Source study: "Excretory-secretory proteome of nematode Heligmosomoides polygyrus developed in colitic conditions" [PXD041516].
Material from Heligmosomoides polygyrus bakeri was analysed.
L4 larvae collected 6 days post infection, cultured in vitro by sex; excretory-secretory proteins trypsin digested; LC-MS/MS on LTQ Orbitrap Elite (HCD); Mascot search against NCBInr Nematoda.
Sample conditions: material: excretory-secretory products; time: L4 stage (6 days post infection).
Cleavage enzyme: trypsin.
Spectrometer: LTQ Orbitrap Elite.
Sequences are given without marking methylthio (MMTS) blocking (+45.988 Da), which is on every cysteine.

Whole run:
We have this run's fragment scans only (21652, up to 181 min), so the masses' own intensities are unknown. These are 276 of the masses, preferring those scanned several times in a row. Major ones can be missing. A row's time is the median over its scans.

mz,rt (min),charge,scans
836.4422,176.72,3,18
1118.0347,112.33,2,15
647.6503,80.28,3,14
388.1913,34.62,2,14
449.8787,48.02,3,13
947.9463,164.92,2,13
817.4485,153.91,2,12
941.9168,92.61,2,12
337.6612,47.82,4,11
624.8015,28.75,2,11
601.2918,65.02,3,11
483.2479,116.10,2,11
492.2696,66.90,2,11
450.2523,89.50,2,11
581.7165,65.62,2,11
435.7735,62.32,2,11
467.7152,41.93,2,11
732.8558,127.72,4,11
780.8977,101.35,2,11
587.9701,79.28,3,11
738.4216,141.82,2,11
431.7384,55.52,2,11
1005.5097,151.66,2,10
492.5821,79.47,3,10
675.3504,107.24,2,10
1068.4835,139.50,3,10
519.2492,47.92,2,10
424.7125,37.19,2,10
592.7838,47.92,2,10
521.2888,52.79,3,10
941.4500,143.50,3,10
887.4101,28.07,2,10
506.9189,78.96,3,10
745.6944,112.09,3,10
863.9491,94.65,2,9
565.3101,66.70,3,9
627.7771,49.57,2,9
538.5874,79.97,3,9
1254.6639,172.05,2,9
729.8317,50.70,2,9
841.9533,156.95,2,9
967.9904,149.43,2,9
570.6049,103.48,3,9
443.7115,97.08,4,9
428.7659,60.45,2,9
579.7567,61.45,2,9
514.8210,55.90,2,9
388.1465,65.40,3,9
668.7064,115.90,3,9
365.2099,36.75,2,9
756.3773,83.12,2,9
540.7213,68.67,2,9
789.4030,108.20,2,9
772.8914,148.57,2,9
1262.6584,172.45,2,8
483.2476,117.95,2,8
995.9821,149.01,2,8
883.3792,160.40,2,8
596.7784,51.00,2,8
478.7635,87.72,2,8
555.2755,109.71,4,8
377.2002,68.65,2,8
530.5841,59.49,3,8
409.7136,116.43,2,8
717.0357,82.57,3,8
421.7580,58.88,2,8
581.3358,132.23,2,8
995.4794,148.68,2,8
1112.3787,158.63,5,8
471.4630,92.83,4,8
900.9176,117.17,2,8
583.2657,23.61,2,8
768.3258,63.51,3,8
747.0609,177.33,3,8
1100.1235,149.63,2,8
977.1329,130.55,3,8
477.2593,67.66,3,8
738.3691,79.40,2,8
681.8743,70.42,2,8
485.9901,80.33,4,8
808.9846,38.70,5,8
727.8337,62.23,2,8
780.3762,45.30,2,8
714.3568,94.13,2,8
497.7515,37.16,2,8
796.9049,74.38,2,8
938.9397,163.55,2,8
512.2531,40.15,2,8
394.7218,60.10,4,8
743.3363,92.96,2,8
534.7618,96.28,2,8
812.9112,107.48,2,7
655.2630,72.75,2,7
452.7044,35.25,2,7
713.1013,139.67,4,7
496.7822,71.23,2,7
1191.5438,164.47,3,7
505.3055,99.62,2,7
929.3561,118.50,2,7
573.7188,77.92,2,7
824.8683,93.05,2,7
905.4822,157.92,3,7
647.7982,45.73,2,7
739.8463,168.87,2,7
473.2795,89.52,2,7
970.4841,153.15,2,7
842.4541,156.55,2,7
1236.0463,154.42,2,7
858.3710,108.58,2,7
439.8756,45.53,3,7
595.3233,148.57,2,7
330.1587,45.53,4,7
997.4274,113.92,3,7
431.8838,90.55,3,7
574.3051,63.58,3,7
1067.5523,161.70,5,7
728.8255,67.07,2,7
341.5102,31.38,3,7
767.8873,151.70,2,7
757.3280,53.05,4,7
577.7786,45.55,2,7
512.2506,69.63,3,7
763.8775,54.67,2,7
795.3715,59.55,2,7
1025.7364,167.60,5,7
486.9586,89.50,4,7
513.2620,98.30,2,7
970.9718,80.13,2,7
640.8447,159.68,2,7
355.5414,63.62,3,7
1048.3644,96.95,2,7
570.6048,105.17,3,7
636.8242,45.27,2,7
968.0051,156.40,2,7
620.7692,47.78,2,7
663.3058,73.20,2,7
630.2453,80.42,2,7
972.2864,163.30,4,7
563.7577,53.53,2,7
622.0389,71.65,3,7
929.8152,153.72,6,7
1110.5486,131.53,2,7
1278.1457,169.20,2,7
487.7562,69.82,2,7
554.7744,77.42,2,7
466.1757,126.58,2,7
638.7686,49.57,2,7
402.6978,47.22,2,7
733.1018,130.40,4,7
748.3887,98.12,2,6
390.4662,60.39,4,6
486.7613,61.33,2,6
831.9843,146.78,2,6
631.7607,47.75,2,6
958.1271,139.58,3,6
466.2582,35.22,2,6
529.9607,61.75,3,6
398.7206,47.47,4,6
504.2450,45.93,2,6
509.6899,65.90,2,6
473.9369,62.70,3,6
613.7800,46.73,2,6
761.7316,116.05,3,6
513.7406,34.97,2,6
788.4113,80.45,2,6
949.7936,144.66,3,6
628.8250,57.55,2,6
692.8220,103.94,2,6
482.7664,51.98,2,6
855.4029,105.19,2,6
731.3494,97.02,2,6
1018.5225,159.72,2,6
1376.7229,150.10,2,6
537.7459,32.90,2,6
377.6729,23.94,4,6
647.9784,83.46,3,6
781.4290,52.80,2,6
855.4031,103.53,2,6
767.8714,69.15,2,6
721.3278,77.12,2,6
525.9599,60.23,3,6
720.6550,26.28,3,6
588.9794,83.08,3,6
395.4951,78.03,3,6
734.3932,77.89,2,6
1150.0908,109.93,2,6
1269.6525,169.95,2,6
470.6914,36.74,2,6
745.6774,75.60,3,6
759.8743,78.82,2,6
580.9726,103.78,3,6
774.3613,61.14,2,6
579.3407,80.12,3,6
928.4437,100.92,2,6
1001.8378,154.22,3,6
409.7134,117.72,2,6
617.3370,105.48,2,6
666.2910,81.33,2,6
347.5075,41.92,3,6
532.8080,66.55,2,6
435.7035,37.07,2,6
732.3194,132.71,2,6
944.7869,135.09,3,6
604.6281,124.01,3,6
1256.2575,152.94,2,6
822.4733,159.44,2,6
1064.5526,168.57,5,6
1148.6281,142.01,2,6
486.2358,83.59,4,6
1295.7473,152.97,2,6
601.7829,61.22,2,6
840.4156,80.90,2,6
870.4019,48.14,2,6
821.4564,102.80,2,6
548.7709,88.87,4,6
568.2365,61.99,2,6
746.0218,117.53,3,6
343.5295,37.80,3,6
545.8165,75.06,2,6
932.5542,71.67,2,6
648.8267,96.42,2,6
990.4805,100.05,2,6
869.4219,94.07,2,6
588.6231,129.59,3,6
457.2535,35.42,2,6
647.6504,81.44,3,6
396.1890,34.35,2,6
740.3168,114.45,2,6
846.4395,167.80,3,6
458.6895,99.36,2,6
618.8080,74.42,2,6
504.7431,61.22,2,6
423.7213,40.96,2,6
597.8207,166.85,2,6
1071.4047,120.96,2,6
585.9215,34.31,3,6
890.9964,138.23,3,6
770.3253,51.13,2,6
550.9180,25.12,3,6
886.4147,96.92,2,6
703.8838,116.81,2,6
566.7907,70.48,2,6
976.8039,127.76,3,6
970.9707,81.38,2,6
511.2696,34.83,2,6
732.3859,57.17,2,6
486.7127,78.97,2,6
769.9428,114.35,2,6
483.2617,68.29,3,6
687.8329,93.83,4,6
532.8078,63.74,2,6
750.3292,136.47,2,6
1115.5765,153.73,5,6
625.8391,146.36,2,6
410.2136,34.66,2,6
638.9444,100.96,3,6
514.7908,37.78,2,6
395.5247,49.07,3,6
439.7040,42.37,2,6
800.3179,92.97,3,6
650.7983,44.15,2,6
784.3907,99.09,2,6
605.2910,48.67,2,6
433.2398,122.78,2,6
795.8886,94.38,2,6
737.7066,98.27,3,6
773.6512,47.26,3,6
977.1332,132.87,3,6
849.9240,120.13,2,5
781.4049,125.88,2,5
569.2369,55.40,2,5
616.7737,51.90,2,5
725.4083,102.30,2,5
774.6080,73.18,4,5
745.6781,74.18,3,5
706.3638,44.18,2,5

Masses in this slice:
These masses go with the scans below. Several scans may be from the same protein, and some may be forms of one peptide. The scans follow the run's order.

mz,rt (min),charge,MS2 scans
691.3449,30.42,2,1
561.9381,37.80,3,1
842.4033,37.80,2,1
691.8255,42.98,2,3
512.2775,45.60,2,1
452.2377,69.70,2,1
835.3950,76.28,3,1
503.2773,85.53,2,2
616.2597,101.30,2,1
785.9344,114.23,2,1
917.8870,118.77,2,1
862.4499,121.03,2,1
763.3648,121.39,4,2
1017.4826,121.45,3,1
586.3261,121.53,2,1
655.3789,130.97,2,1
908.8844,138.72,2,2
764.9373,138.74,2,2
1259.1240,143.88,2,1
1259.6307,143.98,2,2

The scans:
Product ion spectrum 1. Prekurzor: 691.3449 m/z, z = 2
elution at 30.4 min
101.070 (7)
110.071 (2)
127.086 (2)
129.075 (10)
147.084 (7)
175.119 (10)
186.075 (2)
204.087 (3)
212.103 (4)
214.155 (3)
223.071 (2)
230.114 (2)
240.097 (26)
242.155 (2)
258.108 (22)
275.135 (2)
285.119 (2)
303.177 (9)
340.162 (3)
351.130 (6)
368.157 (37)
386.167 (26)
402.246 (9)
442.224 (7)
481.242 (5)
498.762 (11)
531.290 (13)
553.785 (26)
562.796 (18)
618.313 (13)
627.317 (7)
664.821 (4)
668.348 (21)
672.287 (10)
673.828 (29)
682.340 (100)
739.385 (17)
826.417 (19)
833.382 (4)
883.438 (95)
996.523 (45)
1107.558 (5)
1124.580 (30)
Sequence: EQQLGSAHEVQR - 0.99
Source protein: Spectrin alpha chain (HPBE_LOCUS10566, A0A183FRS8)
Peaks accounted for: 101.07 -> Q immonium | 110.07 -> H immonium | 175.12 -> y1+ | 230.11 -> a2+ | 240.10 -> b2-H2O+ | 258.11 -> b2+ | 303.18 -> y2+ | 368.16 -> b3-H2O+ | 386.17 -> b3+ | 402.25 -> y3+ | 442.22 -> y8++ | 481.24 -> b4-H2O+ | 498.76 -> y9++ | 531.29 -> y4+ | 553.79 -> y10-H2O++ | 562.80 -> y10++ | 618.31 -> y11-NH3++ | 668.35 -> y5+ | 682.34 -> precursor-H2O++ | 739.39 -> y6+ | 826.42 -> y7+ | 883.44 -> y8+ | 996.52 -> y9+ | 1107.56 -> y10-NH3+ | 1124.58 -> y10+

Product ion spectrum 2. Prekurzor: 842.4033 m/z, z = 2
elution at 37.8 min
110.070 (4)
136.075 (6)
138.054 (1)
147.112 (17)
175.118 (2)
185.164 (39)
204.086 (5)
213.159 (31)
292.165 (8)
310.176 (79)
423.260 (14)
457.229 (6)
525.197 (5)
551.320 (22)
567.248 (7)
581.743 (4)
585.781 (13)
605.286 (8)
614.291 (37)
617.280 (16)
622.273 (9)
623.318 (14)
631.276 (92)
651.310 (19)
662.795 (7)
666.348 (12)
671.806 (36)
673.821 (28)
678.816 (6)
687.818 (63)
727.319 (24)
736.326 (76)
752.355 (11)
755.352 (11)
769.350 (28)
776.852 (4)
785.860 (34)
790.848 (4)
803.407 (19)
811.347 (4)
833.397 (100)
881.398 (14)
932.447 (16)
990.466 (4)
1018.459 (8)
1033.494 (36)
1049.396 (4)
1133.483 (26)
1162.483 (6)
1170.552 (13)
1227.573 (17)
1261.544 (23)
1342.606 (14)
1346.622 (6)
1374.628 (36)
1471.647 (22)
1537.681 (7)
Sequence: LVEDGHTEHDQIYK - 0.99
Source protein: Spectrin alpha chain (HPBE_LOCUS10566, A0A183FRS8)
Peaks accounted for: 110.07 -> H immonium | 136.08 -> Y immonium | 147.11 -> y1+ | 185.16 -> a2+ | 213.16 -> b2+ | 292.17 -> y2-H2O+ | 310.18 -> y2+ | 423.26 -> y3+ | 457.23 -> b4+ | 551.32 -> y4+ | 567.25 -> b10++ | 585.78 -> y9++ | 605.29 -> y10-H2O++ | 614.29 -> y10++ | 622.27 -> b11-H2O++ | 623.32 -> a6+ | 631.28 -> b11++ | 651.31 -> b6+ | 662.80 -> y11-H2O++ | 666.35 -> y5+ | 671.81 -> y11++ | 678.82 -> b12-H2O++ | 687.82 -> b12++ | 727.32 -> y12-H2O++ | 736.33 -> y12++ | 752.36 -> b7+ | 769.35 -> b13++ | 776.85 -> y13-H2O++ | 785.86 -> y13++ | 803.41 -> y6+ | 833.40 -> precursor-H2O++ | 881.40 -> b8+ | 932.45 -> y7+ | 990.47 -> a9+ | 1018.46 -> b9+ | 1033.49 -> y8+ | 1133.48 -> b10+ | 1170.55 -> y9+ | 1227.57 -> y10+ | 1261.54 -> b11+ | 1342.61 -> y11+ | 1374.63 -> b12+ | 1471.65 -> y12+ | 1537.68 -> b13+

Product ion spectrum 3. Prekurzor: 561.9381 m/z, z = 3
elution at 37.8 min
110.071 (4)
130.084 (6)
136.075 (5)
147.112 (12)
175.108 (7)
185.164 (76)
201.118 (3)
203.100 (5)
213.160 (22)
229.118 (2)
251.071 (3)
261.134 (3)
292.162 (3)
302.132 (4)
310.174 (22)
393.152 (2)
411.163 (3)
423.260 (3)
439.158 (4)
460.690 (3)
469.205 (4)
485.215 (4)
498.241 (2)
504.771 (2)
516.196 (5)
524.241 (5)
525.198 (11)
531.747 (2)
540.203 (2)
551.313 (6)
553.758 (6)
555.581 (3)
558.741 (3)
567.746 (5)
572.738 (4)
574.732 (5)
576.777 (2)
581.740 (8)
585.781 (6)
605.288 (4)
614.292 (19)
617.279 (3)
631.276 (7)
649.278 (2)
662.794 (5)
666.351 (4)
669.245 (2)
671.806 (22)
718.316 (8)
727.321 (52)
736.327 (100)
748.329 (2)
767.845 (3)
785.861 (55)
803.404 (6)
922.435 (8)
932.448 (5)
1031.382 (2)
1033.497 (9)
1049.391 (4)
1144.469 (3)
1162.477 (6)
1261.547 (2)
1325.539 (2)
Same neutral mass as scan 2, in a different charge state and at about the same time. Recurring here: scan 2's y6+, y7+, y8+, y9++, y10++, y11++, y12++ and y13++.
Sequence: LVEDGHTEHDQIYK - 0.99
Source protein: Spectrin alpha chain (HPBE_LOCUS10566, A0A183FRS8)
Peaks accounted for: 110.07 -> H immonium | 130.08 -> y1-NH3+ | 136.08 -> Y immonium | 147.11 -> y1+ | 185.16 -> a2+ | 213.16 -> b2+ | 229.12 -> int(VE) | 310.17 -> y2+ | 411.16 -> int(DGHT) | 423.26 -> y3+ | 439.16 -> int(EDGH) | 524.24 -> y13+++ | 576.78 -> y9-H2O++ | 585.78 -> y9++ | 605.29 -> y10-H2O++ | 614.29 -> y10++ | 631.28 -> b11++ | 662.79 -> y11-H2O++ | 666.35 -> y5+ | 671.81 -> y11++ | 727.32 -> y12-H2O++ | 736.33 -> y12++ | 785.86 -> y13++ | 803.40 -> y6+ | 932.45 -> y7+ | 1033.50 -> y8+ | 1261.55 -> b11+

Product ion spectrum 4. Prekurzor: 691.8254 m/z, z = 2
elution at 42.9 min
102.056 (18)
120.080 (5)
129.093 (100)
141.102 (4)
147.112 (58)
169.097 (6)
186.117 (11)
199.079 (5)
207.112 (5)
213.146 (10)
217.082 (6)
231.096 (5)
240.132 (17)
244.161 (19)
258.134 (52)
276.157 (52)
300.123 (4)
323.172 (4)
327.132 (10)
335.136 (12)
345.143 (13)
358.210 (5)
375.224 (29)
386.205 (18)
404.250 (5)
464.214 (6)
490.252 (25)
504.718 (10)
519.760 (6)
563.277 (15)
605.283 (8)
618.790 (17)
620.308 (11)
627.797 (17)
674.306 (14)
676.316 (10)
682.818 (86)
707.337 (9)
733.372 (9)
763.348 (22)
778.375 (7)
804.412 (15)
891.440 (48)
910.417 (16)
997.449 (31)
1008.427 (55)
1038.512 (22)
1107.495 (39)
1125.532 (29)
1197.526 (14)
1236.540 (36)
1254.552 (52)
Sequence: no peptide assigned

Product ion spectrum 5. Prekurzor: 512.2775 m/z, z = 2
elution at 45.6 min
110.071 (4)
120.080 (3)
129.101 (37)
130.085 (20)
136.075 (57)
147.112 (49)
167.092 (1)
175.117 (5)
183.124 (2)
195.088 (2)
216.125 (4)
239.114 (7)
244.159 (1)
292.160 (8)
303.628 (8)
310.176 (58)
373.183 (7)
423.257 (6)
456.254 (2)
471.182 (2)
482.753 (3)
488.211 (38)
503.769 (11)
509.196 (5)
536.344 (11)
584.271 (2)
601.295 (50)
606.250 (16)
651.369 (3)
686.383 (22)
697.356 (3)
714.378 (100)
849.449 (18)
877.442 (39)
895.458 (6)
Sequence: RTDDLLYK - 0.99
Source protein: Peptidase family M13 (HPBE_LOCUS53, A0A3P7WLY7)
Peaks accounted for: 129.10 -> y1-H2O+ | 130.09 -> y1-NH3+ | 136.08 -> Y immonium | 147.11 -> y1+ | 310.18 -> y2+ | 373.18 -> b3+ | 423.26 -> y3+ | 471.18 -> b4-NH3+ | 488.21 -> b4+ | 503.77 -> precursor-NH3++ | 536.34 -> y4+ | 584.27 -> b5-NH3+ | 601.30 -> b5+ | 651.37 -> y5+ | 686.38 -> a6+ | 697.36 -> b6-NH3+ | 714.38 -> b6+ | 849.45 -> a7+ | 877.44 -> b7+

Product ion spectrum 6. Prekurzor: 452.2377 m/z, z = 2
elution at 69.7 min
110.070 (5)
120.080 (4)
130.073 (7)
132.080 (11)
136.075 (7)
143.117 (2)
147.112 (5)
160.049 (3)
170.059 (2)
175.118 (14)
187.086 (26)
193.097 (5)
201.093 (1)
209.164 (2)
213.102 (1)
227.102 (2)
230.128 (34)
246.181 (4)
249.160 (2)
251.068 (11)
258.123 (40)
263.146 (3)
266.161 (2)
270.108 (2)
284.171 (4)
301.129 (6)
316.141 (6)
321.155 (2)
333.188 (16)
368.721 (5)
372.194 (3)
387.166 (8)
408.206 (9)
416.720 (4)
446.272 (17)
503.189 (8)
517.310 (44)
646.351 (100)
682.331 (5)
Sequence: WAEQLTR - 0.65; alternatively another sequence or form - 0.35
Source protein: Myb_DNA-bind_5 domain-containing protein (HPBE_LOCUS22299, A0A3P8G9R5), if the peptide is right
Peaks accounted for: 175.12 -> y1+ | 230.13 -> a2+ | 258.12 -> b2+ | 387.17 -> b3+ | 517.31 -> y4+ | 646.35 -> y5+

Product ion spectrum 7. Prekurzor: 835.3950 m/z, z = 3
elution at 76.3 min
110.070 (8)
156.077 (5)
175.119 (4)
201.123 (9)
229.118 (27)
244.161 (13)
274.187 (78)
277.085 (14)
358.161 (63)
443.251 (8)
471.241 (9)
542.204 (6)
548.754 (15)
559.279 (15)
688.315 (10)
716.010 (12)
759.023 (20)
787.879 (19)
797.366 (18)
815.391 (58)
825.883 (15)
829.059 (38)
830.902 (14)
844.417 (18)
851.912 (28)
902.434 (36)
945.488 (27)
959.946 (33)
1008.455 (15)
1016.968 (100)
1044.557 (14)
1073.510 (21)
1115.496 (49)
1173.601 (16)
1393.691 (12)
Sequence: LDEINDTGAHIIDSGHPEAEDVR at M+1 - 0.99
Source protein: Spectrin alpha chain (HPBE_LOCUS10566, A0A183FRS8)
Peaks accounted for: 110.07 -> H immonium | 175.12 -> y1+ | 201.12 -> a2+ | 229.12 -> b2+ | 274.19 -> y2+ | 358.16 -> b3+ | 443.25 -> a4+ | 471.24 -> b4+ | 548.75 -> y10++ | 716.01 -> y20+++ | 759.02 -> y21+++ | 787.88 -> y14++ | 797.37 -> y22+++ | 815.39 -> y7+ | 829.06 -> precursor-H2O+++ | 851.91 -> y16++ | 902.43 -> y17++ | 959.95 -> y18++ | 1008.46 -> y19-NH3++ | 1016.97 -> y19++ | 1073.51 -> y20++ | 1115.50 -> b21++

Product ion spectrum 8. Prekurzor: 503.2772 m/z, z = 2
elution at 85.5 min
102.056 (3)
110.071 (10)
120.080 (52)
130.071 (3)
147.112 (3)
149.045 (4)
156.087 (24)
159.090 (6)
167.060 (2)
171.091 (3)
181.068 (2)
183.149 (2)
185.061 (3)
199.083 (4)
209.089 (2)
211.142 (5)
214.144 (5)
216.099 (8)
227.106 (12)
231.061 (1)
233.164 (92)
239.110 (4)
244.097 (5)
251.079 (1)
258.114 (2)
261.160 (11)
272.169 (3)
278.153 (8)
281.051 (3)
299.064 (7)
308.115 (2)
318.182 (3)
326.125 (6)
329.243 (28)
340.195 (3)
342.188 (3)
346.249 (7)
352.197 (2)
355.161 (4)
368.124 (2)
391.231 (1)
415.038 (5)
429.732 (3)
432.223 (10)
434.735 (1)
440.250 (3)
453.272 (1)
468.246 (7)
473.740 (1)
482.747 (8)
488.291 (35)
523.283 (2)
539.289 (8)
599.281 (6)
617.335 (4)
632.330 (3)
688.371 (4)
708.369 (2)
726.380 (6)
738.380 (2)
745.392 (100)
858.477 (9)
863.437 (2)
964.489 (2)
Sequence: FIGAEPLMK - 0.99
Source protein: Peptidase A1 domain-containing protein (HPBE_LOCUS18140, A0A183G8F2)
Peaks accounted for: 102.06 -> E immonium | 120.08 -> F immonium | 147.11 -> y1+ | 233.16 -> a2+ | 261.16 -> b2+ | 278.15 -> y2+ | 318.18 -> b3+ | 355.16 -> int(GAEP) | 488.29 -> y4+ | 617.34 -> y5+ | 688.37 -> y6+ | 745.39 -> y7+ | 858.48 -> y8+

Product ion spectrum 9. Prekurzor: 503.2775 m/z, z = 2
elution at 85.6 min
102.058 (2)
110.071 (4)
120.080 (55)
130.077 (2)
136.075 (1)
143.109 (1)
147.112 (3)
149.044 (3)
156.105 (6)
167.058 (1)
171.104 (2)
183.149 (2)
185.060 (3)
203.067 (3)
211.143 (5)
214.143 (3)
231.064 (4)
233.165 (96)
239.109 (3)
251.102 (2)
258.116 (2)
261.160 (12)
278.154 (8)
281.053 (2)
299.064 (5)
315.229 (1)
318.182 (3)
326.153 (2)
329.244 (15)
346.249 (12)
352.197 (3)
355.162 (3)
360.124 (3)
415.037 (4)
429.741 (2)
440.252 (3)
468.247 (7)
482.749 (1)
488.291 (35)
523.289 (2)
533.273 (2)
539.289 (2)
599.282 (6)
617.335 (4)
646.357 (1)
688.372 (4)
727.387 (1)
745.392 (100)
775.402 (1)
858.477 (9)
Same precursor as scan 8 and at about the same time. Shared peaks include scan 8's b3+, y1+, y2+, y4+, y5+, y6+, y7+ and y8+.
Sequence: FIGAEPLMK - 0.99
Source protein: Peptidase A1 domain-containing protein (HPBE_LOCUS18140, A0A183G8F2)
Peaks accounted for: 120.08 -> F immonium | 147.11 -> y1+ | 183.15 -> int(PL-CO) | 211.14 -> int(PL) | 233.17 -> a2+ | 261.16 -> b2+ | 278.15 -> y2+ | 318.18 -> b3+ | 355.16 -> int(GAEP) | 429.74 -> y8++ | 488.29 -> y4+ | 617.34 -> y5+ | 688.37 -> y6+ | 727.39 -> y7-H2O+ | 745.39 -> y7+ | 858.48 -> y8+

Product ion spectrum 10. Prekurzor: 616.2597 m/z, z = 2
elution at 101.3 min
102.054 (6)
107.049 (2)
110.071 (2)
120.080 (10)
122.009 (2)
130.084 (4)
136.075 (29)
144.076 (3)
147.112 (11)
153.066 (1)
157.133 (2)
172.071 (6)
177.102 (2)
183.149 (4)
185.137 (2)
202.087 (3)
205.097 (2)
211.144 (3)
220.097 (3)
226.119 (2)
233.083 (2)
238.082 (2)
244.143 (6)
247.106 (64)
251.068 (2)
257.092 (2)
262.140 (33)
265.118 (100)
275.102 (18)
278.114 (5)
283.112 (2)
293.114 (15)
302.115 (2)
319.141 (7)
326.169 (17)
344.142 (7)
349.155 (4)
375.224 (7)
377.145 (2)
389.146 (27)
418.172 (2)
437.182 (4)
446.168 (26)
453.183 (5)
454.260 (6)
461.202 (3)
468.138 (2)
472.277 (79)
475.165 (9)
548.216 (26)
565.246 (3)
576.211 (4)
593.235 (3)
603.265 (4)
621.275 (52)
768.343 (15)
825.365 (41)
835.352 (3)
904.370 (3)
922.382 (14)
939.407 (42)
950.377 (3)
Sequence: EYNGFCPLDK - 0.99
Source protein: Peptidase family M13 (HPBE_LOCUS53, A0A3P7WLY7)
Peaks accounted for: 102.05 -> a1+ | 120.08 -> F immonium | 130.08 -> y1-NH3+ | 136.08 -> Y immonium | 144.08 -> int(NG-CO) | 147.11 -> y1+ | 172.07 -> int(NG) | 177.10 -> int(GF-CO) | 183.15 -> int(PL-CO) | 205.10 -> int(GF) | 211.14 -> int(PL) | 262.14 -> y2+ | 265.12 -> a2+ | 275.10 -> b2-H2O+ | 278.11 -> int(YN) | 293.11 -> b2+ | 319.14 -> int(NGF) | 326.17 -> int(PLD) | 375.22 -> y3+ | 389.15 -> b3-H2O+ | 446.17 -> b4-H2O+ | 461.20 -> y8-H2O++ | 468.14 -> int(NGFC) | 472.28 -> y4+ | 475.17 -> int(CPLD) | 593.24 -> b5-H2O+ | 603.27 -> y5-H2O+ | 621.28 -> y5+ | 768.34 -> y6+ | 825.37 -> y7+ | 922.38 -> y8-NH3+ | 939.41 -> y8+

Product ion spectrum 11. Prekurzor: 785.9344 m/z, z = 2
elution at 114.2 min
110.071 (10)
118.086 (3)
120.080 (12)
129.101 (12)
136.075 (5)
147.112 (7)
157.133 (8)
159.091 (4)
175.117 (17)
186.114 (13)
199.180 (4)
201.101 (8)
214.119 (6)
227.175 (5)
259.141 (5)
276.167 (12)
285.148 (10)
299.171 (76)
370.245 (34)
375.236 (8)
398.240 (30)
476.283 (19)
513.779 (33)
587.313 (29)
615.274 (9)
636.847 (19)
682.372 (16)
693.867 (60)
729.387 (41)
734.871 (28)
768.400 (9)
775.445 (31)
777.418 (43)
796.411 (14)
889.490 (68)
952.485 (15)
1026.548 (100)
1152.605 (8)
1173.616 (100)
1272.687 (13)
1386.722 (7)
Sequence: LANVFHNWLTVTR - 0.90
Source protein: Spectrin alpha chain (HPBE_LOCUS10566, A0A183FRS8)
Peaks accounted for: 110.07 -> H immonium | 120.08 -> F immonium | 157.13 -> a2+ | 159.09 -> W immonium | 175.12 -> y1+ | 214.12 -> int(NV) | 259.14 -> y2-NH3+ | 276.17 -> y2+ | 299.17 -> b3+ | 370.25 -> a4+ | 375.24 -> y3+ | 398.24 -> b4+ | 476.28 -> y4+ | 513.78 -> y8++ | 587.31 -> y9++ | 636.85 -> y10++ | 682.37 -> b6+ | 693.87 -> y11++ | 729.39 -> y12++ | 775.45 -> y6+ | 777.42 -> precursor-NH3++ | 796.41 -> b7+ | 889.49 -> y7+ | 1026.55 -> y8+ | 1173.62 -> y9+ | 1272.69 -> y10+ | 1386.72 -> y11+

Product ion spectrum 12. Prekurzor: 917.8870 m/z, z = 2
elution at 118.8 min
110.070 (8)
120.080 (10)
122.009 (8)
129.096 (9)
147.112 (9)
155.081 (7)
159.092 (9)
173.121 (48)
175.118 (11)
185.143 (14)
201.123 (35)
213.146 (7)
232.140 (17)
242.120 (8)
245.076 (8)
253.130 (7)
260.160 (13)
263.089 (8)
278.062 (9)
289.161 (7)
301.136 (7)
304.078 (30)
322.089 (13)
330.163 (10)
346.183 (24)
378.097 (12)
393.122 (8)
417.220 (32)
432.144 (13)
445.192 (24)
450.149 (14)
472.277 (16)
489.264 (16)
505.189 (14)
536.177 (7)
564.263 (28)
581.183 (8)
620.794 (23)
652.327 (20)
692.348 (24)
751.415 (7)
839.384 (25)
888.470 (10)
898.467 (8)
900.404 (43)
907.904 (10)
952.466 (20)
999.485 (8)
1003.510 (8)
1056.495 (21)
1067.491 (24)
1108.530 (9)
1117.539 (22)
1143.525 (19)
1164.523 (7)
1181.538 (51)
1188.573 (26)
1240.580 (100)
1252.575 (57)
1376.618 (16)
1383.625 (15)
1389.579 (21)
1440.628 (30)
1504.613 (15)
Sequence: ATCAGMANDLM[+15.9949]QFANGR at M+2 - 0.99
Source protein: Peptidase family M13 (HPBE_LOCUS53, A0A3P7WLY7)
Peaks accounted for: 120.08 -> F immonium | 155.08 -> b2-H2O+ | 175.12 -> y1+ | 232.14 -> y2+ | 278.06 -> int(CAG) | 304.08 -> b3-H2O+ | 322.09 -> b3+ | 346.18 -> y3+ | 393.12 -> b4+ | 417.22 -> y4+ | 450.15 -> b5+ | 581.18 -> b6+ | 692.35 -> y6+ | 839.38 -> y7+ | 888.47 -> y8-CH4SO+ | 952.47 -> y8+ | 1067.49 -> y9+ | 1117.54 -> y10-CH4SO+ | 1164.52 -> y10-NH3+ | 1181.54 -> y10+ | 1188.57 -> y11-CH4SO+ | 1252.58 -> y11+ | 1383.63 -> y12+ | 1440.63 -> y13+

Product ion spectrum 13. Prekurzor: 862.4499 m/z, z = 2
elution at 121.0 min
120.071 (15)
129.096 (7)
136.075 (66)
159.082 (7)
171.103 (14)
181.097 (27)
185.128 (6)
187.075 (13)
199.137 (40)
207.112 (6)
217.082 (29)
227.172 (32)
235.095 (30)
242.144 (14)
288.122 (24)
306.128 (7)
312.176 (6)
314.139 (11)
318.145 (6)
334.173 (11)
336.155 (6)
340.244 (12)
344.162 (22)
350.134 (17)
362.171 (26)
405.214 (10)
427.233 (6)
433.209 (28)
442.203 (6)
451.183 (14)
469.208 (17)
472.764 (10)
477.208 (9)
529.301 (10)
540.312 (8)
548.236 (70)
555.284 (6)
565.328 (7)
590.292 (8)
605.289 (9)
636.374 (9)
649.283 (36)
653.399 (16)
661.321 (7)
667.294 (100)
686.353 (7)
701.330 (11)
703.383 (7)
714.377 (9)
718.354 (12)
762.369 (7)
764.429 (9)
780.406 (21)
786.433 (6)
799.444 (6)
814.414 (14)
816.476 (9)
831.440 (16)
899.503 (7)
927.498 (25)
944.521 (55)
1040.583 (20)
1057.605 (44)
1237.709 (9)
Sequence: LLLQNAQYLPTYADT - 0.90
Source protein: Peptidase family M13 (HPBE_LOCUS53, A0A3P7WLY7)
Peaks accounted for: 136.08 -> Y immonium | 217.08 -> y2-H2O+ | 235.10 -> y2+ | 288.12 -> y3-H2O+ | 306.13 -> y3+ | 318.15 -> int(TYA-H2O) | 336.16 -> int(TYA) | 344.16 -> int(PTY-H2O) | 350.13 -> int(YAD) | 362.17 -> int(PTY) | 405.21 -> int(QYL) | 427.23 -> int(LQNA) | 433.21 -> int(PTYA) | 442.20 -> int(QNAQ) | 451.18 -> y4-H2O+ | 477.21 -> int(NAQY) | 548.24 -> int(PTYAD) | 636.37 -> b6-NH3+ | 649.28 -> y6-H2O+ | 653.40 -> b6+ | 667.29 -> y6+ | 762.37 -> y7-H2O+ | 764.43 -> b7-NH3+ | 927.50 -> b8-NH3+ | 944.52 -> b8+ | 1040.58 -> b9-NH3+ | 1057.61 -> b9+

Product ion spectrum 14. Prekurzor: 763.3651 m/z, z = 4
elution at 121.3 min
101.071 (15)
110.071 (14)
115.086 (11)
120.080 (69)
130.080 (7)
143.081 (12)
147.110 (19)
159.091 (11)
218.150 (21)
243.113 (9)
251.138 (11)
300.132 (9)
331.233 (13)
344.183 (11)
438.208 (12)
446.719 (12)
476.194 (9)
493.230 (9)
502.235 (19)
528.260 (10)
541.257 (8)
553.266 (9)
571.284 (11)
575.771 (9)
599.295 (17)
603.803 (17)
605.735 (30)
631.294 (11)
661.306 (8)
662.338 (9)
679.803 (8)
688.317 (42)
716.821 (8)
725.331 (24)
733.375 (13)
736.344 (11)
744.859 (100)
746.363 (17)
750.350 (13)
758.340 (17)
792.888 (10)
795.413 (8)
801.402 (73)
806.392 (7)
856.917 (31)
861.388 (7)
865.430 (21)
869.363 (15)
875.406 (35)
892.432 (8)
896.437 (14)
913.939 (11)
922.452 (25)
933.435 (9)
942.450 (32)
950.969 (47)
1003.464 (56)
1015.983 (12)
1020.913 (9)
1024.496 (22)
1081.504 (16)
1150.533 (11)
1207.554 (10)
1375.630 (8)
Sequence: AATFHAFEQFGNQLLNNNHYASEDIAK - 0.99
Source protein: Spectrin alpha chain (HPBE_LOCUS10566, A0A183FRS8)
Peaks accounted for: 101.07 -> Q immonium | 110.07 -> H immonium | 115.09 -> a2+ | 120.08 -> F immonium | 143.08 -> b2+ | 218.15 -> y2+ | 300.13 -> int(GNQ) | 331.23 -> y3+ | 438.21 -> b8++ | 493.23 -> b9-H2O++ | 502.24 -> b9++ | 528.26 -> b5+ | 575.77 -> b10++ | 599.30 -> b6+ | 631.29 -> y11++ | 661.31 -> b12++ | 662.34 -> y6+ | 679.80 -> y12-NH3++ | 688.32 -> y12++ | 716.82 -> b13-NH3++ | 725.33 -> b13++ | 733.38 -> y7+ | 736.34 -> y13-NH3++ | 744.86 -> y13++ | 746.36 -> b7+ | 792.89 -> y14-NH3++ | 801.40 -> y14++ | 856.92 -> y15-NH3++ | 865.43 -> y15++ | 875.41 -> b8+ | 896.44 -> y8+ | 913.94 -> y16-NH3++ | 922.45 -> y16++ | 942.45 -> y17-NH3++ | 950.97 -> y17++ | 1003.46 -> b9+ | 1015.98 -> y18-NH3++ | 1024.50 -> y18++ | 1150.53 -> b10+ | 1207.55 -> b11+ | 1375.63 -> y12+

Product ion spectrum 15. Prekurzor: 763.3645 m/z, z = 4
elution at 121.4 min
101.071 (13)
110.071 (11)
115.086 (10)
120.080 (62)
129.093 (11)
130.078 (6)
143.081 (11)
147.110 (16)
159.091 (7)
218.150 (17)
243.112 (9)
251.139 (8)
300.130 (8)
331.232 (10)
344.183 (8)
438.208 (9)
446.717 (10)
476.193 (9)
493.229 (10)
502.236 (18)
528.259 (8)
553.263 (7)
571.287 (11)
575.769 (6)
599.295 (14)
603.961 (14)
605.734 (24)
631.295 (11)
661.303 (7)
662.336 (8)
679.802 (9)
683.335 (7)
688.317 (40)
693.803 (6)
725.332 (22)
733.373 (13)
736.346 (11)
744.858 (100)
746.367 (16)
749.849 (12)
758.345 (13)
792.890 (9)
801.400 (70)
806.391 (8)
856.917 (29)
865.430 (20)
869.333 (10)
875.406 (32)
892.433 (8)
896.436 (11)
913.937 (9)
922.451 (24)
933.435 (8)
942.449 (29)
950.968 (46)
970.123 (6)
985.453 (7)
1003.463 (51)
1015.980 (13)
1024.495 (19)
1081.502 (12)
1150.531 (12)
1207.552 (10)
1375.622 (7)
Same precursor as scan 14 and at about the same time. The peaks in common include scan 14's y12+, y12++, y13++, y14++, y15++, y16++, y17++ and y18++.
Sequence: AATFHAFEQFGNQLLNNNHYASEDIAK - 0.99
Source protein: Spectrin alpha chain (HPBE_LOCUS10566, A0A183FRS8)
Peaks accounted for: 101.07 -> Q immonium | 110.07 -> H immonium | 115.09 -> a2+ | 120.08 -> F immonium | 143.08 -> b2+ | 218.15 -> y2+ | 300.13 -> int(GNQ) | 331.23 -> y3+ | 438.21 -> b8++ | 493.23 -> b9-H2O++ | 502.24 -> b9++ | 528.26 -> b5+ | 575.77 -> b10++ | 599.30 -> b6+ | 631.30 -> y11++ | 661.30 -> b12++ | 662.34 -> y6+ | 679.80 -> y12-NH3++ | 683.34 -> y18+++ | 688.32 -> y12++ | 725.33 -> b13++ | 733.37 -> y7+ | 736.35 -> y13-NH3++ | 744.86 -> y13++ | 746.37 -> b7+ | 792.89 -> y14-NH3++ | 801.40 -> y14++ | 856.92 -> y15-NH3++ | 865.43 -> y15++ | 875.41 -> b8+ | 896.44 -> y8+ | 913.94 -> y16-NH3++ | 922.45 -> y16++ | 942.45 -> y17-NH3++ | 950.97 -> y17++ | 970.12 -> y25+++ | 985.45 -> b9-H2O+ | 1003.46 -> b9+ | 1015.98 -> y18-NH3++ | 1024.50 -> y18++ | 1150.53 -> b10+ | 1207.55 -> b11+ | 1375.62 -> y12+

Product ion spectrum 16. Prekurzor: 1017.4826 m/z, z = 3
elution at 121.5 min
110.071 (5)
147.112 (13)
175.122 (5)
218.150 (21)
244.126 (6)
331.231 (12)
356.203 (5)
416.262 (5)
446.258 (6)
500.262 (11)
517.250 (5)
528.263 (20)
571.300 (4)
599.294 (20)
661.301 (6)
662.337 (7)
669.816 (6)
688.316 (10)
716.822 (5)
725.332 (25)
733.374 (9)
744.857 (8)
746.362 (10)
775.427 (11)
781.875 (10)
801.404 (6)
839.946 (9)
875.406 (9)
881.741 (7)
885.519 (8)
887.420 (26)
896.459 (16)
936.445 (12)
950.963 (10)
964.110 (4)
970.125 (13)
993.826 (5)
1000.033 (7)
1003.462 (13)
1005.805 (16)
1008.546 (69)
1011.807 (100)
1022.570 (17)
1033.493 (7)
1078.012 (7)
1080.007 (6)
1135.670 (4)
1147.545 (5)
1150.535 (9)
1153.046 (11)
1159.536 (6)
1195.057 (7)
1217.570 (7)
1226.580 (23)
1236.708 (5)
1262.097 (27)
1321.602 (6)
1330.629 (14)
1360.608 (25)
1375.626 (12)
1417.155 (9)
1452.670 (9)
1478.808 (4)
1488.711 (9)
Same neutral mass as scan 15, in a different charge state and at about the same time. The peaks in common include scan 15's y6+, y7+, y12+, y12++, y13++, y14++, y17++ and y25+++.
Sequence: AATFHAFEQFGNQLLNNNHYASEDIAK - 0.99
Source protein: Spectrin alpha chain (HPBE_LOCUS10566, A0A183FRS8)
Peaks accounted for: 110.07 -> H immonium | 147.11 -> y1+ | 218.15 -> y2+ | 244.13 -> b3+ | 331.23 -> y3+ | 446.26 -> y4+ | 500.26 -> a5+ | 517.25 -> y9++ | 528.26 -> b5+ | 571.30 -> a6+ | 599.29 -> b6+ | 661.30 -> b12++ | 662.34 -> y6+ | 688.32 -> y12++ | 716.82 -> b13-NH3++ | 725.33 -> b13++ | 733.37 -> y7+ | 744.86 -> y13++ | 746.36 -> b7+ | 781.88 -> b14++ | 801.40 -> y14++ | 875.41 -> b8+ | 936.45 -> y24+++ | 950.96 -> y17++ | 970.13 -> y25+++ | 1003.46 -> b9+ | 1011.81 -> precursor-NH3+++ | 1033.49 -> y9+ | 1078.01 -> b19++ | 1080.01 -> y19-NH3++ | 1147.55 -> y10+ | 1150.54 -> b10+ | 1153.05 -> y20++ | 1159.54 -> b20++ | 1195.06 -> b21++ | 1217.57 -> y21-H2O++ | 1226.58 -> y21++ | 1262.10 -> y22++ | 1321.60 -> b12+ | 1330.63 -> y23++ | 1360.61 -> b24++ | 1375.63 -> y12+ | 1417.16 -> b25++ | 1452.67 -> b26++ | 1488.71 -> y13+
Probably mixed in: ELLEAQNTIHNLEIQLR, charge 2, m/z 1017.55; its peaks: 416.26 -> y3+ | 885.52 -> y7+ | 1022.57 -> y8+ | 1236.71 -> y10+ | 1478.81 -> y12+

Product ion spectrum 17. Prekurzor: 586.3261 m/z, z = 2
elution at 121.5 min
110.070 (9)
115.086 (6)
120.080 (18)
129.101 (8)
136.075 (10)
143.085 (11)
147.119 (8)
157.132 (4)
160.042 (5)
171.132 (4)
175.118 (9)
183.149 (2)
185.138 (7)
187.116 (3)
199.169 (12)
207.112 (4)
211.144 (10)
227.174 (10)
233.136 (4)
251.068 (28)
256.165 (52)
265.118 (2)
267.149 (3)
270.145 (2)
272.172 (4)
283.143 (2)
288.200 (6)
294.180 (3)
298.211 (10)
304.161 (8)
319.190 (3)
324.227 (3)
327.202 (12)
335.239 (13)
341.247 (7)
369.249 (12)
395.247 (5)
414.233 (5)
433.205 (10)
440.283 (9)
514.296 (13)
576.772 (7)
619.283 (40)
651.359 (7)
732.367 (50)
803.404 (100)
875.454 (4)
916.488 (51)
Sequence: AALLALWEER - 0.99
Source protein: Spectrin alpha chain (HPBE_LOCUS10566, A0A183FRS8)
Peaks accounted for: 115.09 -> a2+ | 175.12 -> y1+ | 227.17 -> int(LL) | 256.17 -> b3+ | 298.21 -> int(ALL) | 304.16 -> y2+ | 369.25 -> b4+ | 433.21 -> y3+ | 440.28 -> b5+ | 619.28 -> y4+ | 732.37 -> y5+ | 803.40 -> y6+ | 916.49 -> y7+

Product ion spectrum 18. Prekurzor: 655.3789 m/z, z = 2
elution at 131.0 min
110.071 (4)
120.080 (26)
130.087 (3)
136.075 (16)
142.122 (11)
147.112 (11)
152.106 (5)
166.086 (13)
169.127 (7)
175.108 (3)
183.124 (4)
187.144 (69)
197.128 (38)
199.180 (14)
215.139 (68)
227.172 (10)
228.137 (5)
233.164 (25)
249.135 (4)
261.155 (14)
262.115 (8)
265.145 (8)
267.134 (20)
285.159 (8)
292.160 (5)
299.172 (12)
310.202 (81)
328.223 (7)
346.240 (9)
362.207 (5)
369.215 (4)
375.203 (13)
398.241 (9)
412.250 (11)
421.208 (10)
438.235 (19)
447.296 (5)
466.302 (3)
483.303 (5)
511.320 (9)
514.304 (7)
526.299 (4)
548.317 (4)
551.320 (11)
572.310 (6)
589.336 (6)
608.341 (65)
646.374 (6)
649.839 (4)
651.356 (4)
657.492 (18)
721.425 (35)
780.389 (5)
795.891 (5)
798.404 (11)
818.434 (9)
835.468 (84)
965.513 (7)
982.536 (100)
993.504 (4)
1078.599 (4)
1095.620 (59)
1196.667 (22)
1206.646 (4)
Sequence: LTLFNLGLQYK - 0.99
Source protein: Peptidase family M13 (HPBE_LOCUS53, A0A3P7WLY7)
Peaks accounted for: 120.08 -> F immonium | 130.09 -> y1-NH3+ | 136.08 -> Y immonium | 147.11 -> y1+ | 187.14 -> a2+ | 197.13 -> b2-H2O+ | 215.14 -> b2+ | 299.17 -> int(GLQ) | 328.22 -> b3+ | 362.21 -> int(TLF) | 375.20 -> int(LFN) | 398.24 -> int(NLGL) | 421.21 -> y3-NH3+ | 438.24 -> y3+ | 548.32 -> y9++ | 551.32 -> y4+ | 572.31 -> b5-NH3+ | 589.34 -> b5+ | 608.34 -> y5+ | 646.37 -> precursor-H2O++ | 721.43 -> y6+ | 818.43 -> y7-NH3+ | 835.47 -> y7+ | 965.51 -> y8-NH3+ | 982.54 -> y8+ | 1078.60 -> y9-NH3+ | 1095.62 -> y9+ | 1196.67 -> y10+

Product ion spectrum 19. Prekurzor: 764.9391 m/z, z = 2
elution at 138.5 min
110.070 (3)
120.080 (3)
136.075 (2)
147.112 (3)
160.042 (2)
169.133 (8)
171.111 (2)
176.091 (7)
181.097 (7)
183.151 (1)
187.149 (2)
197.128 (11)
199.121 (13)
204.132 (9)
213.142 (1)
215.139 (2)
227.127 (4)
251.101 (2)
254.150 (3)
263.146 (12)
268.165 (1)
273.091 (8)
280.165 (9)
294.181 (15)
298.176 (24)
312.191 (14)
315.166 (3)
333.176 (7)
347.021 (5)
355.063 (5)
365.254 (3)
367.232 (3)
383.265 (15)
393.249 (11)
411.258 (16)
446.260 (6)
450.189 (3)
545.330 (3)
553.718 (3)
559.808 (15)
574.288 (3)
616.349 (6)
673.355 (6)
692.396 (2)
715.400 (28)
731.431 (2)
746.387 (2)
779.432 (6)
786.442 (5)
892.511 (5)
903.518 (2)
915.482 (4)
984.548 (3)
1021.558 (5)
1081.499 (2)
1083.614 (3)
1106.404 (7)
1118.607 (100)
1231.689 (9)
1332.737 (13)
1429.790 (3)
Sequence: VPTLPELSFVIEGK - 0.90
Source protein: Peptidase A1 domain-containing protein (HPBE_LOCUS18140, A0A183G8F2)
Peaks accounted for: 120.08 -> F immonium | 147.11 -> y1+ | 169.13 -> a2+ | 197.13 -> b2+ | 204.13 -> y2+ | 215.14 -> int(TL) | 280.17 -> b3-H2O+ | 294.18 -> int(PTL-H2O) | 298.18 -> b3+ | 312.19 -> int(PTL) | 315.17 -> y3-H2O+ | 333.18 -> y3+ | 383.27 -> a4+ | 393.25 -> b4-H2O+ | 411.26 -> b4+ | 446.26 -> y4+ | 545.33 -> y5+ | 559.81 -> y10++ | 574.29 -> int(PELSF) | 616.35 -> y11++ | 673.36 -> int(PELSFV) | 692.40 -> y6+ | 715.40 -> y13++ | 779.43 -> y7+ | 892.51 -> y8+ | 984.55 -> b9+ | 1021.56 -> y9+ | 1083.61 -> b10+ | 1118.61 -> y10+ | 1231.69 -> y11+ | 1332.74 -> y12+ | 1429.79 -> y13+

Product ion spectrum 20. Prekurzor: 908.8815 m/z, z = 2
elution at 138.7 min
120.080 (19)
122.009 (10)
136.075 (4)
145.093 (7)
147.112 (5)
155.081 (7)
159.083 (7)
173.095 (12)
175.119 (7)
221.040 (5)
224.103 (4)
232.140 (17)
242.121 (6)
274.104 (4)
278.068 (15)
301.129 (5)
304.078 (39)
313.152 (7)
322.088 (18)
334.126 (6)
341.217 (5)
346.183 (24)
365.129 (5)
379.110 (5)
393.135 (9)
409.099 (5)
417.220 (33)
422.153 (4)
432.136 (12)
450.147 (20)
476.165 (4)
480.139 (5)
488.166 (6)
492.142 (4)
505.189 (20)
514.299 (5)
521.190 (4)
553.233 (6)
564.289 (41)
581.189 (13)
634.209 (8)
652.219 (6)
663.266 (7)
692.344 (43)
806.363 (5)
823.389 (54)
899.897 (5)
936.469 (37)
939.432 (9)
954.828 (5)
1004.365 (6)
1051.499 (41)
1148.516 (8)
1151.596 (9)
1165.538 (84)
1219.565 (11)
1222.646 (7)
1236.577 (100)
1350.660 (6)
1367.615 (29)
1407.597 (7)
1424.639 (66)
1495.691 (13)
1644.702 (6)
Sequence: ATCAGMANDLMQFANGR - 0.99
Source protein: Peptidase family M13 (HPBE_LOCUS53, A0A3P7WLY7)
Peaks accounted for: 120.08 -> F immonium | 155.08 -> b2-H2O+ | 173.10 -> b2+ | 175.12 -> y1+ | 221.04 -> int(CA) | 232.14 -> y2+ | 304.08 -> b3-H2O+ | 322.09 -> b3+ | 346.18 -> y3+ | 379.11 -> int(TCAG) | 409.10 -> int(CAGM) | 417.22 -> y4+ | 422.15 -> a5+ | 432.14 -> b5-H2O+ | 450.15 -> b5+ | 564.29 -> y5+ | 581.19 -> b6+ | 634.21 -> b7-H2O+ | 652.22 -> b7+ | 692.34 -> y6+ | 806.36 -> y7-NH3+ | 823.39 -> y7+ | 936.47 -> y8+ | 1051.50 -> y9+ | 1148.52 -> y10-NH3+ | 1165.54 -> y10+ | 1219.57 -> y11-NH3+ | 1236.58 -> y11+ | 1367.62 -> y12+ | 1407.60 -> y13-NH3+ | 1424.64 -> y13+ | 1495.69 -> y14+

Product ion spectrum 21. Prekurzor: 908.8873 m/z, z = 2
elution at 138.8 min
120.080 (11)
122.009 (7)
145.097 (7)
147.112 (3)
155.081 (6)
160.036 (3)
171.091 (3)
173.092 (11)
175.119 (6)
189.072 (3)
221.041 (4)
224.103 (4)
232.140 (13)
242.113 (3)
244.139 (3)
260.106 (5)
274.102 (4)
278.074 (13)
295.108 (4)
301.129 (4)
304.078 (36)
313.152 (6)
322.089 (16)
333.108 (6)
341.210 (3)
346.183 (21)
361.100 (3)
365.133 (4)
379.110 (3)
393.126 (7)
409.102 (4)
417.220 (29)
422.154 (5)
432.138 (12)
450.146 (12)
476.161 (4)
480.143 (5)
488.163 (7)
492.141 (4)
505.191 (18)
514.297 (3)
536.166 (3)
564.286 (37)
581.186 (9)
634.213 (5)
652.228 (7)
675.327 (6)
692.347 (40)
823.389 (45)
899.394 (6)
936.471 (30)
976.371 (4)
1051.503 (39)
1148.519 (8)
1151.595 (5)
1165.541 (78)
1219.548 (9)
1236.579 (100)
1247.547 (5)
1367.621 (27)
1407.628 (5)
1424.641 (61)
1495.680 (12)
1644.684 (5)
The same precursor as scan 20 and at about the same time. Recurring here: scan 20's y7+, y8+, y9+, y10+, y11+, y12+, y13+ and y14+.
Sequence: ATCAGMANDLMQFANGR - 0.99
Source protein: Peptidase family M13 (HPBE_LOCUS53, A0A3P7WLY7)
Peaks accounted for: 120.08 -> F immonium | 145.10 -> a2+ | 155.08 -> b2-H2O+ | 173.09 -> b2+ | 175.12 -> y1+ | 221.04 -> int(CA) | 232.14 -> y2+ | 260.11 -> int(MQ) | 304.08 -> b3-H2O+ | 322.09 -> b3+ | 346.18 -> y3+ | 365.13 -> a4+ | 379.11 -> int(TCAG) | 393.13 -> b4+ | 409.10 -> int(CAGM) | 417.22 -> y4+ | 422.15 -> a5+ | 432.14 -> b5-H2O+ | 450.15 -> b5+ | 564.29 -> y5+ | 581.19 -> b6+ | 634.21 -> b7-H2O+ | 652.23 -> b7+ | 675.33 -> y6-NH3+ | 692.35 -> y6+ | 823.39 -> y7+ | 936.47 -> y8+ | 976.37 -> b10-H2O+ | 1051.50 -> y9+ | 1148.52 -> y10-NH3+ | 1165.54 -> y10+ | 1219.55 -> y11-NH3+ | 1236.58 -> y11+ | 1367.62 -> y12+ | 1424.64 -> y13+ | 1495.68 -> y14+ | 1644.68 -> y15+

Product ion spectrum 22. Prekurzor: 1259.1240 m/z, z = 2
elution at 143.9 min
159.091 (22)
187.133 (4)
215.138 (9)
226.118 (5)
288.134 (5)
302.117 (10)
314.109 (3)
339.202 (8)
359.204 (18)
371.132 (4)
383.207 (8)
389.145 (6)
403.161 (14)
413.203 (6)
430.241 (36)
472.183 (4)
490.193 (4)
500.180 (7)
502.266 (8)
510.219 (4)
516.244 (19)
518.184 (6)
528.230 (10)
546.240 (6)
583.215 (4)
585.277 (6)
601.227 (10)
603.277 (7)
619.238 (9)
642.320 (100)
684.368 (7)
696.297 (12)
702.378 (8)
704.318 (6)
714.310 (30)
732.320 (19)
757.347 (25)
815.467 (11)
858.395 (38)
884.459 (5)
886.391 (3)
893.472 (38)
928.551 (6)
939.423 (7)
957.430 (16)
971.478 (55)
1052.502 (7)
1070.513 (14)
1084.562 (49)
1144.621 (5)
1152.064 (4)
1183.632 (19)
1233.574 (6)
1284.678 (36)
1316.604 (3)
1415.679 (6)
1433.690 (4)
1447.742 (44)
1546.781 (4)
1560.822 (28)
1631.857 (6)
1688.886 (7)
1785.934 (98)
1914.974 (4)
Sequence: LTWDSEPGALYTVILTDPDAPSR - 0.99
Source protein: YbhB/YbcL family Raf kinase inhibitor-like protein (A0A183FR13)
Peaks accounted for: 159.09 -> W immonium | 215.14 -> b2+ | 226.12 -> int(PGA) | 288.13 -> int(TW) | 339.20 -> int(PGAL) | 359.20 -> y3+ | 371.13 -> int(WDS-H2O) | 383.21 -> b3-H2O+ | 389.15 -> int(WDS) | 403.16 -> int(TWD) | 430.24 -> y4+ | 490.19 -> int(TWDS) | 502.27 -> int(PGALY) | 516.24 -> b4+ | 518.18 -> int(WDSE) | 603.28 -> b5+ | 642.32 -> y6+ | 714.31 -> b6-H2O+ | 732.32 -> b6+ | 757.35 -> y7+ | 858.40 -> y8+ | 884.46 -> y17-H2O++ | 886.39 -> b8+ | 893.47 -> y17++ | 939.42 -> b9-H2O+ | 957.43 -> b9+ | 971.48 -> y9+ | 1052.50 -> b10-H2O+ | 1070.51 -> b10+ | 1084.56 -> y10+ | 1152.06 -> y21++ | 1183.63 -> y11+ | 1233.57 -> b11+ | 1284.68 -> y12+ | 1316.60 -> b12-H2O+ | 1415.68 -> b13-H2O+ | 1433.69 -> b13+ | 1447.74 -> y13+ | 1546.78 -> b14+ | 1560.82 -> y14+ | 1631.86 -> y15+ | 1688.89 -> y16+ | 1785.93 -> y17+ | 1914.97 -> y18+

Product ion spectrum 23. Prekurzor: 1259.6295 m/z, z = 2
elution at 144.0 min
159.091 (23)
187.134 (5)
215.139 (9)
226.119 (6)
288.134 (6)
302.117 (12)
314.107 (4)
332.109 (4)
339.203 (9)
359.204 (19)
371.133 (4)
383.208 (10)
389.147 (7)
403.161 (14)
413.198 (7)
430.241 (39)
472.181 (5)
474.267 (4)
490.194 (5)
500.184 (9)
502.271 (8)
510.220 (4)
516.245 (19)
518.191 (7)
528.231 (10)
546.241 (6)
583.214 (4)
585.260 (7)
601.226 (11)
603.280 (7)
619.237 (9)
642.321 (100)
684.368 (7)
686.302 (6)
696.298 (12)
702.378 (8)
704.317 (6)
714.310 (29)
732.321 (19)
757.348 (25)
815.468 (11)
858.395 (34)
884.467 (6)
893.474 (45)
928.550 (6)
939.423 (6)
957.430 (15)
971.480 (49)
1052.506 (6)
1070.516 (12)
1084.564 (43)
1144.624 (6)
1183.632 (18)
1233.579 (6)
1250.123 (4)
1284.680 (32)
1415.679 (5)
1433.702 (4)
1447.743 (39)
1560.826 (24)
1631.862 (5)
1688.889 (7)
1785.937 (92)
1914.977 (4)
Sequence: LTWDSEPGALYTVILTDPDAPSR at M+1 - 0.99
Source protein: YbhB/YbcL family Raf kinase inhibitor-like protein (A0A183FR13)
Peaks accounted for: 159.09 -> W immonium | 215.14 -> b2+ | 226.12 -> int(PGA) | 288.13 -> int(TW) | 332.11 -> int(DSE) | 339.20 -> int(PGAL) | 359.20 -> y3+ | 371.13 -> int(WDS-H2O) | 383.21 -> b3-H2O+ | 389.15 -> int(WDS) | 403.16 -> int(TWD) | 430.24 -> y4+ | 490.19 -> int(TWDS) | 516.25 -> b4+ | 518.19 -> int(WDSE) | 603.28 -> b5+ | 642.32 -> y6+ | 714.31 -> b6-H2O+ | 732.32 -> b6+ | 757.35 -> y7+ | 858.40 -> y8+ | 884.47 -> y17-H2O++ | 893.47 -> y17++ | 939.42 -> b9-H2O+ | 957.43 -> b9+ | 971.48 -> y9+ | 1052.51 -> b10-H2O+ | 1070.52 -> b10+ | 1084.56 -> y10+ | 1183.63 -> y11+ | 1233.58 -> b11+ | 1250.12 -> precursor-H2O++ | 1284.68 -> y12+ | 1415.68 -> b13-H2O+ | 1433.70 -> b13+ | 1447.74 -> y13+ | 1560.83 -> y14+ | 1631.86 -> y15+ | 1688.89 -> y16+ | 1785.94 -> y17+ | 1914.98 -> y18+

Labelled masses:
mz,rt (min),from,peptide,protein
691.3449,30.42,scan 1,EQQLGSAHEVQR,Spectrin alpha chain (A0A183FRS8)
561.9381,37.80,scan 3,LVEDGHTEHDQIYK,Spectrin alpha chain (A0A183FRS8)
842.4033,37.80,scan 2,LVEDGHTEHDQIYK,Spectrin alpha chain (A0A183FRS8)
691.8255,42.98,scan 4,not assigned,-
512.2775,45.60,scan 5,RTDDLLYK,Peptidase family M13 (A0A3P7WLY7)
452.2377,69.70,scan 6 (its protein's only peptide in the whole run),WAEQLTR (uncertain),"Myb_DNA-bind_5 domain-containing protein (A0A3P8G9R5), if the peptide is right (rests on one peptide)"
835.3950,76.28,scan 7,LDEINDTGAHIIDSGHPEAEDVR at M+1,Spectrin alpha chain (A0A183FRS8)
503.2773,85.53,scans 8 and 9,FIGAEPLMK,Peptidase A1 domain-containing protein (A0A183G8F2)
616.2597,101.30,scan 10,EYNGFCPLDK,Peptidase family M13 (A0A3P7WLY7)
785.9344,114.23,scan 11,LANVFHNWLTVTR,Spectrin alpha chain (A0A183FRS8)
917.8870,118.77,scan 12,ATCAGMANDLM[+15.9949]QFANGR at M+2,Peptidase family M13 (A0A3P7WLY7)
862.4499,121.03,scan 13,LLLQNAQYLPTYADT,Peptidase family M13 (A0A3P7WLY7)
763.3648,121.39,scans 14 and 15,AATFHAFEQFGNQLLNNNHYASEDIAK,Spectrin alpha chain (A0A183FRS8)
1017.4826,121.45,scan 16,AATFHAFEQFGNQLLNNNHYASEDIAK,Spectrin alpha chain (A0A183FRS8)
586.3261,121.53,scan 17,AALLALWEER,Spectrin alpha chain (A0A183FRS8)
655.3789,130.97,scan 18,LTLFNLGLQYK,Peptidase family M13 (A0A3P7WLY7)
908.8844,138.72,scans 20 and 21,ATCAGMANDLMQFANGR,Peptidase family M13 (A0A3P7WLY7)
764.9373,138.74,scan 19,VPTLPELSFVIEGK,Peptidase A1 domain-containing protein (A0A183G8F2)
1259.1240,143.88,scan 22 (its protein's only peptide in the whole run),LTWDSEPGALYTVILTDPDAPSR,YbhB/YbcL family Raf kinase inhibitor-like protein (A0A183FR13) (rests on one peptide)
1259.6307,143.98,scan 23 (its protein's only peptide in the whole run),LTWDSEPGALYTVILTDPDAPSR at M+1,YbhB/YbcL family Raf kinase inhibitor-like protein (A0A183FR13) (rests on one peptide)

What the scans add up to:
- Scans 1, 2, 3, 7, 11, 14, 15, 16 and 17: 6 peptides of Spectrin alpha chain (HPBE_LOCUS10566, A0A183FRS8). These scans cover residues 229-242, 464-473, 642-664, 1186-1197, 1343-1369 and 2145-2157 of its 2399 residues.
- Scans 5, 10, 12, 13, 18, 20 and 21: 5 peptides of Peptidase family M13 (HPBE_LOCUS53, A0A3P7WLY7). These scans cover residues 157-171, 202-218, 288-298, 408-417 and 488-495 of its 546 residues.
- Scans 8, 9 and 19: 2 peptides of Peptidase A1 domain-containing protein (HPBE_LOCUS18140, A0A183G8F2). These scans cover residues 79-87 and 97-110 of its 204 residues.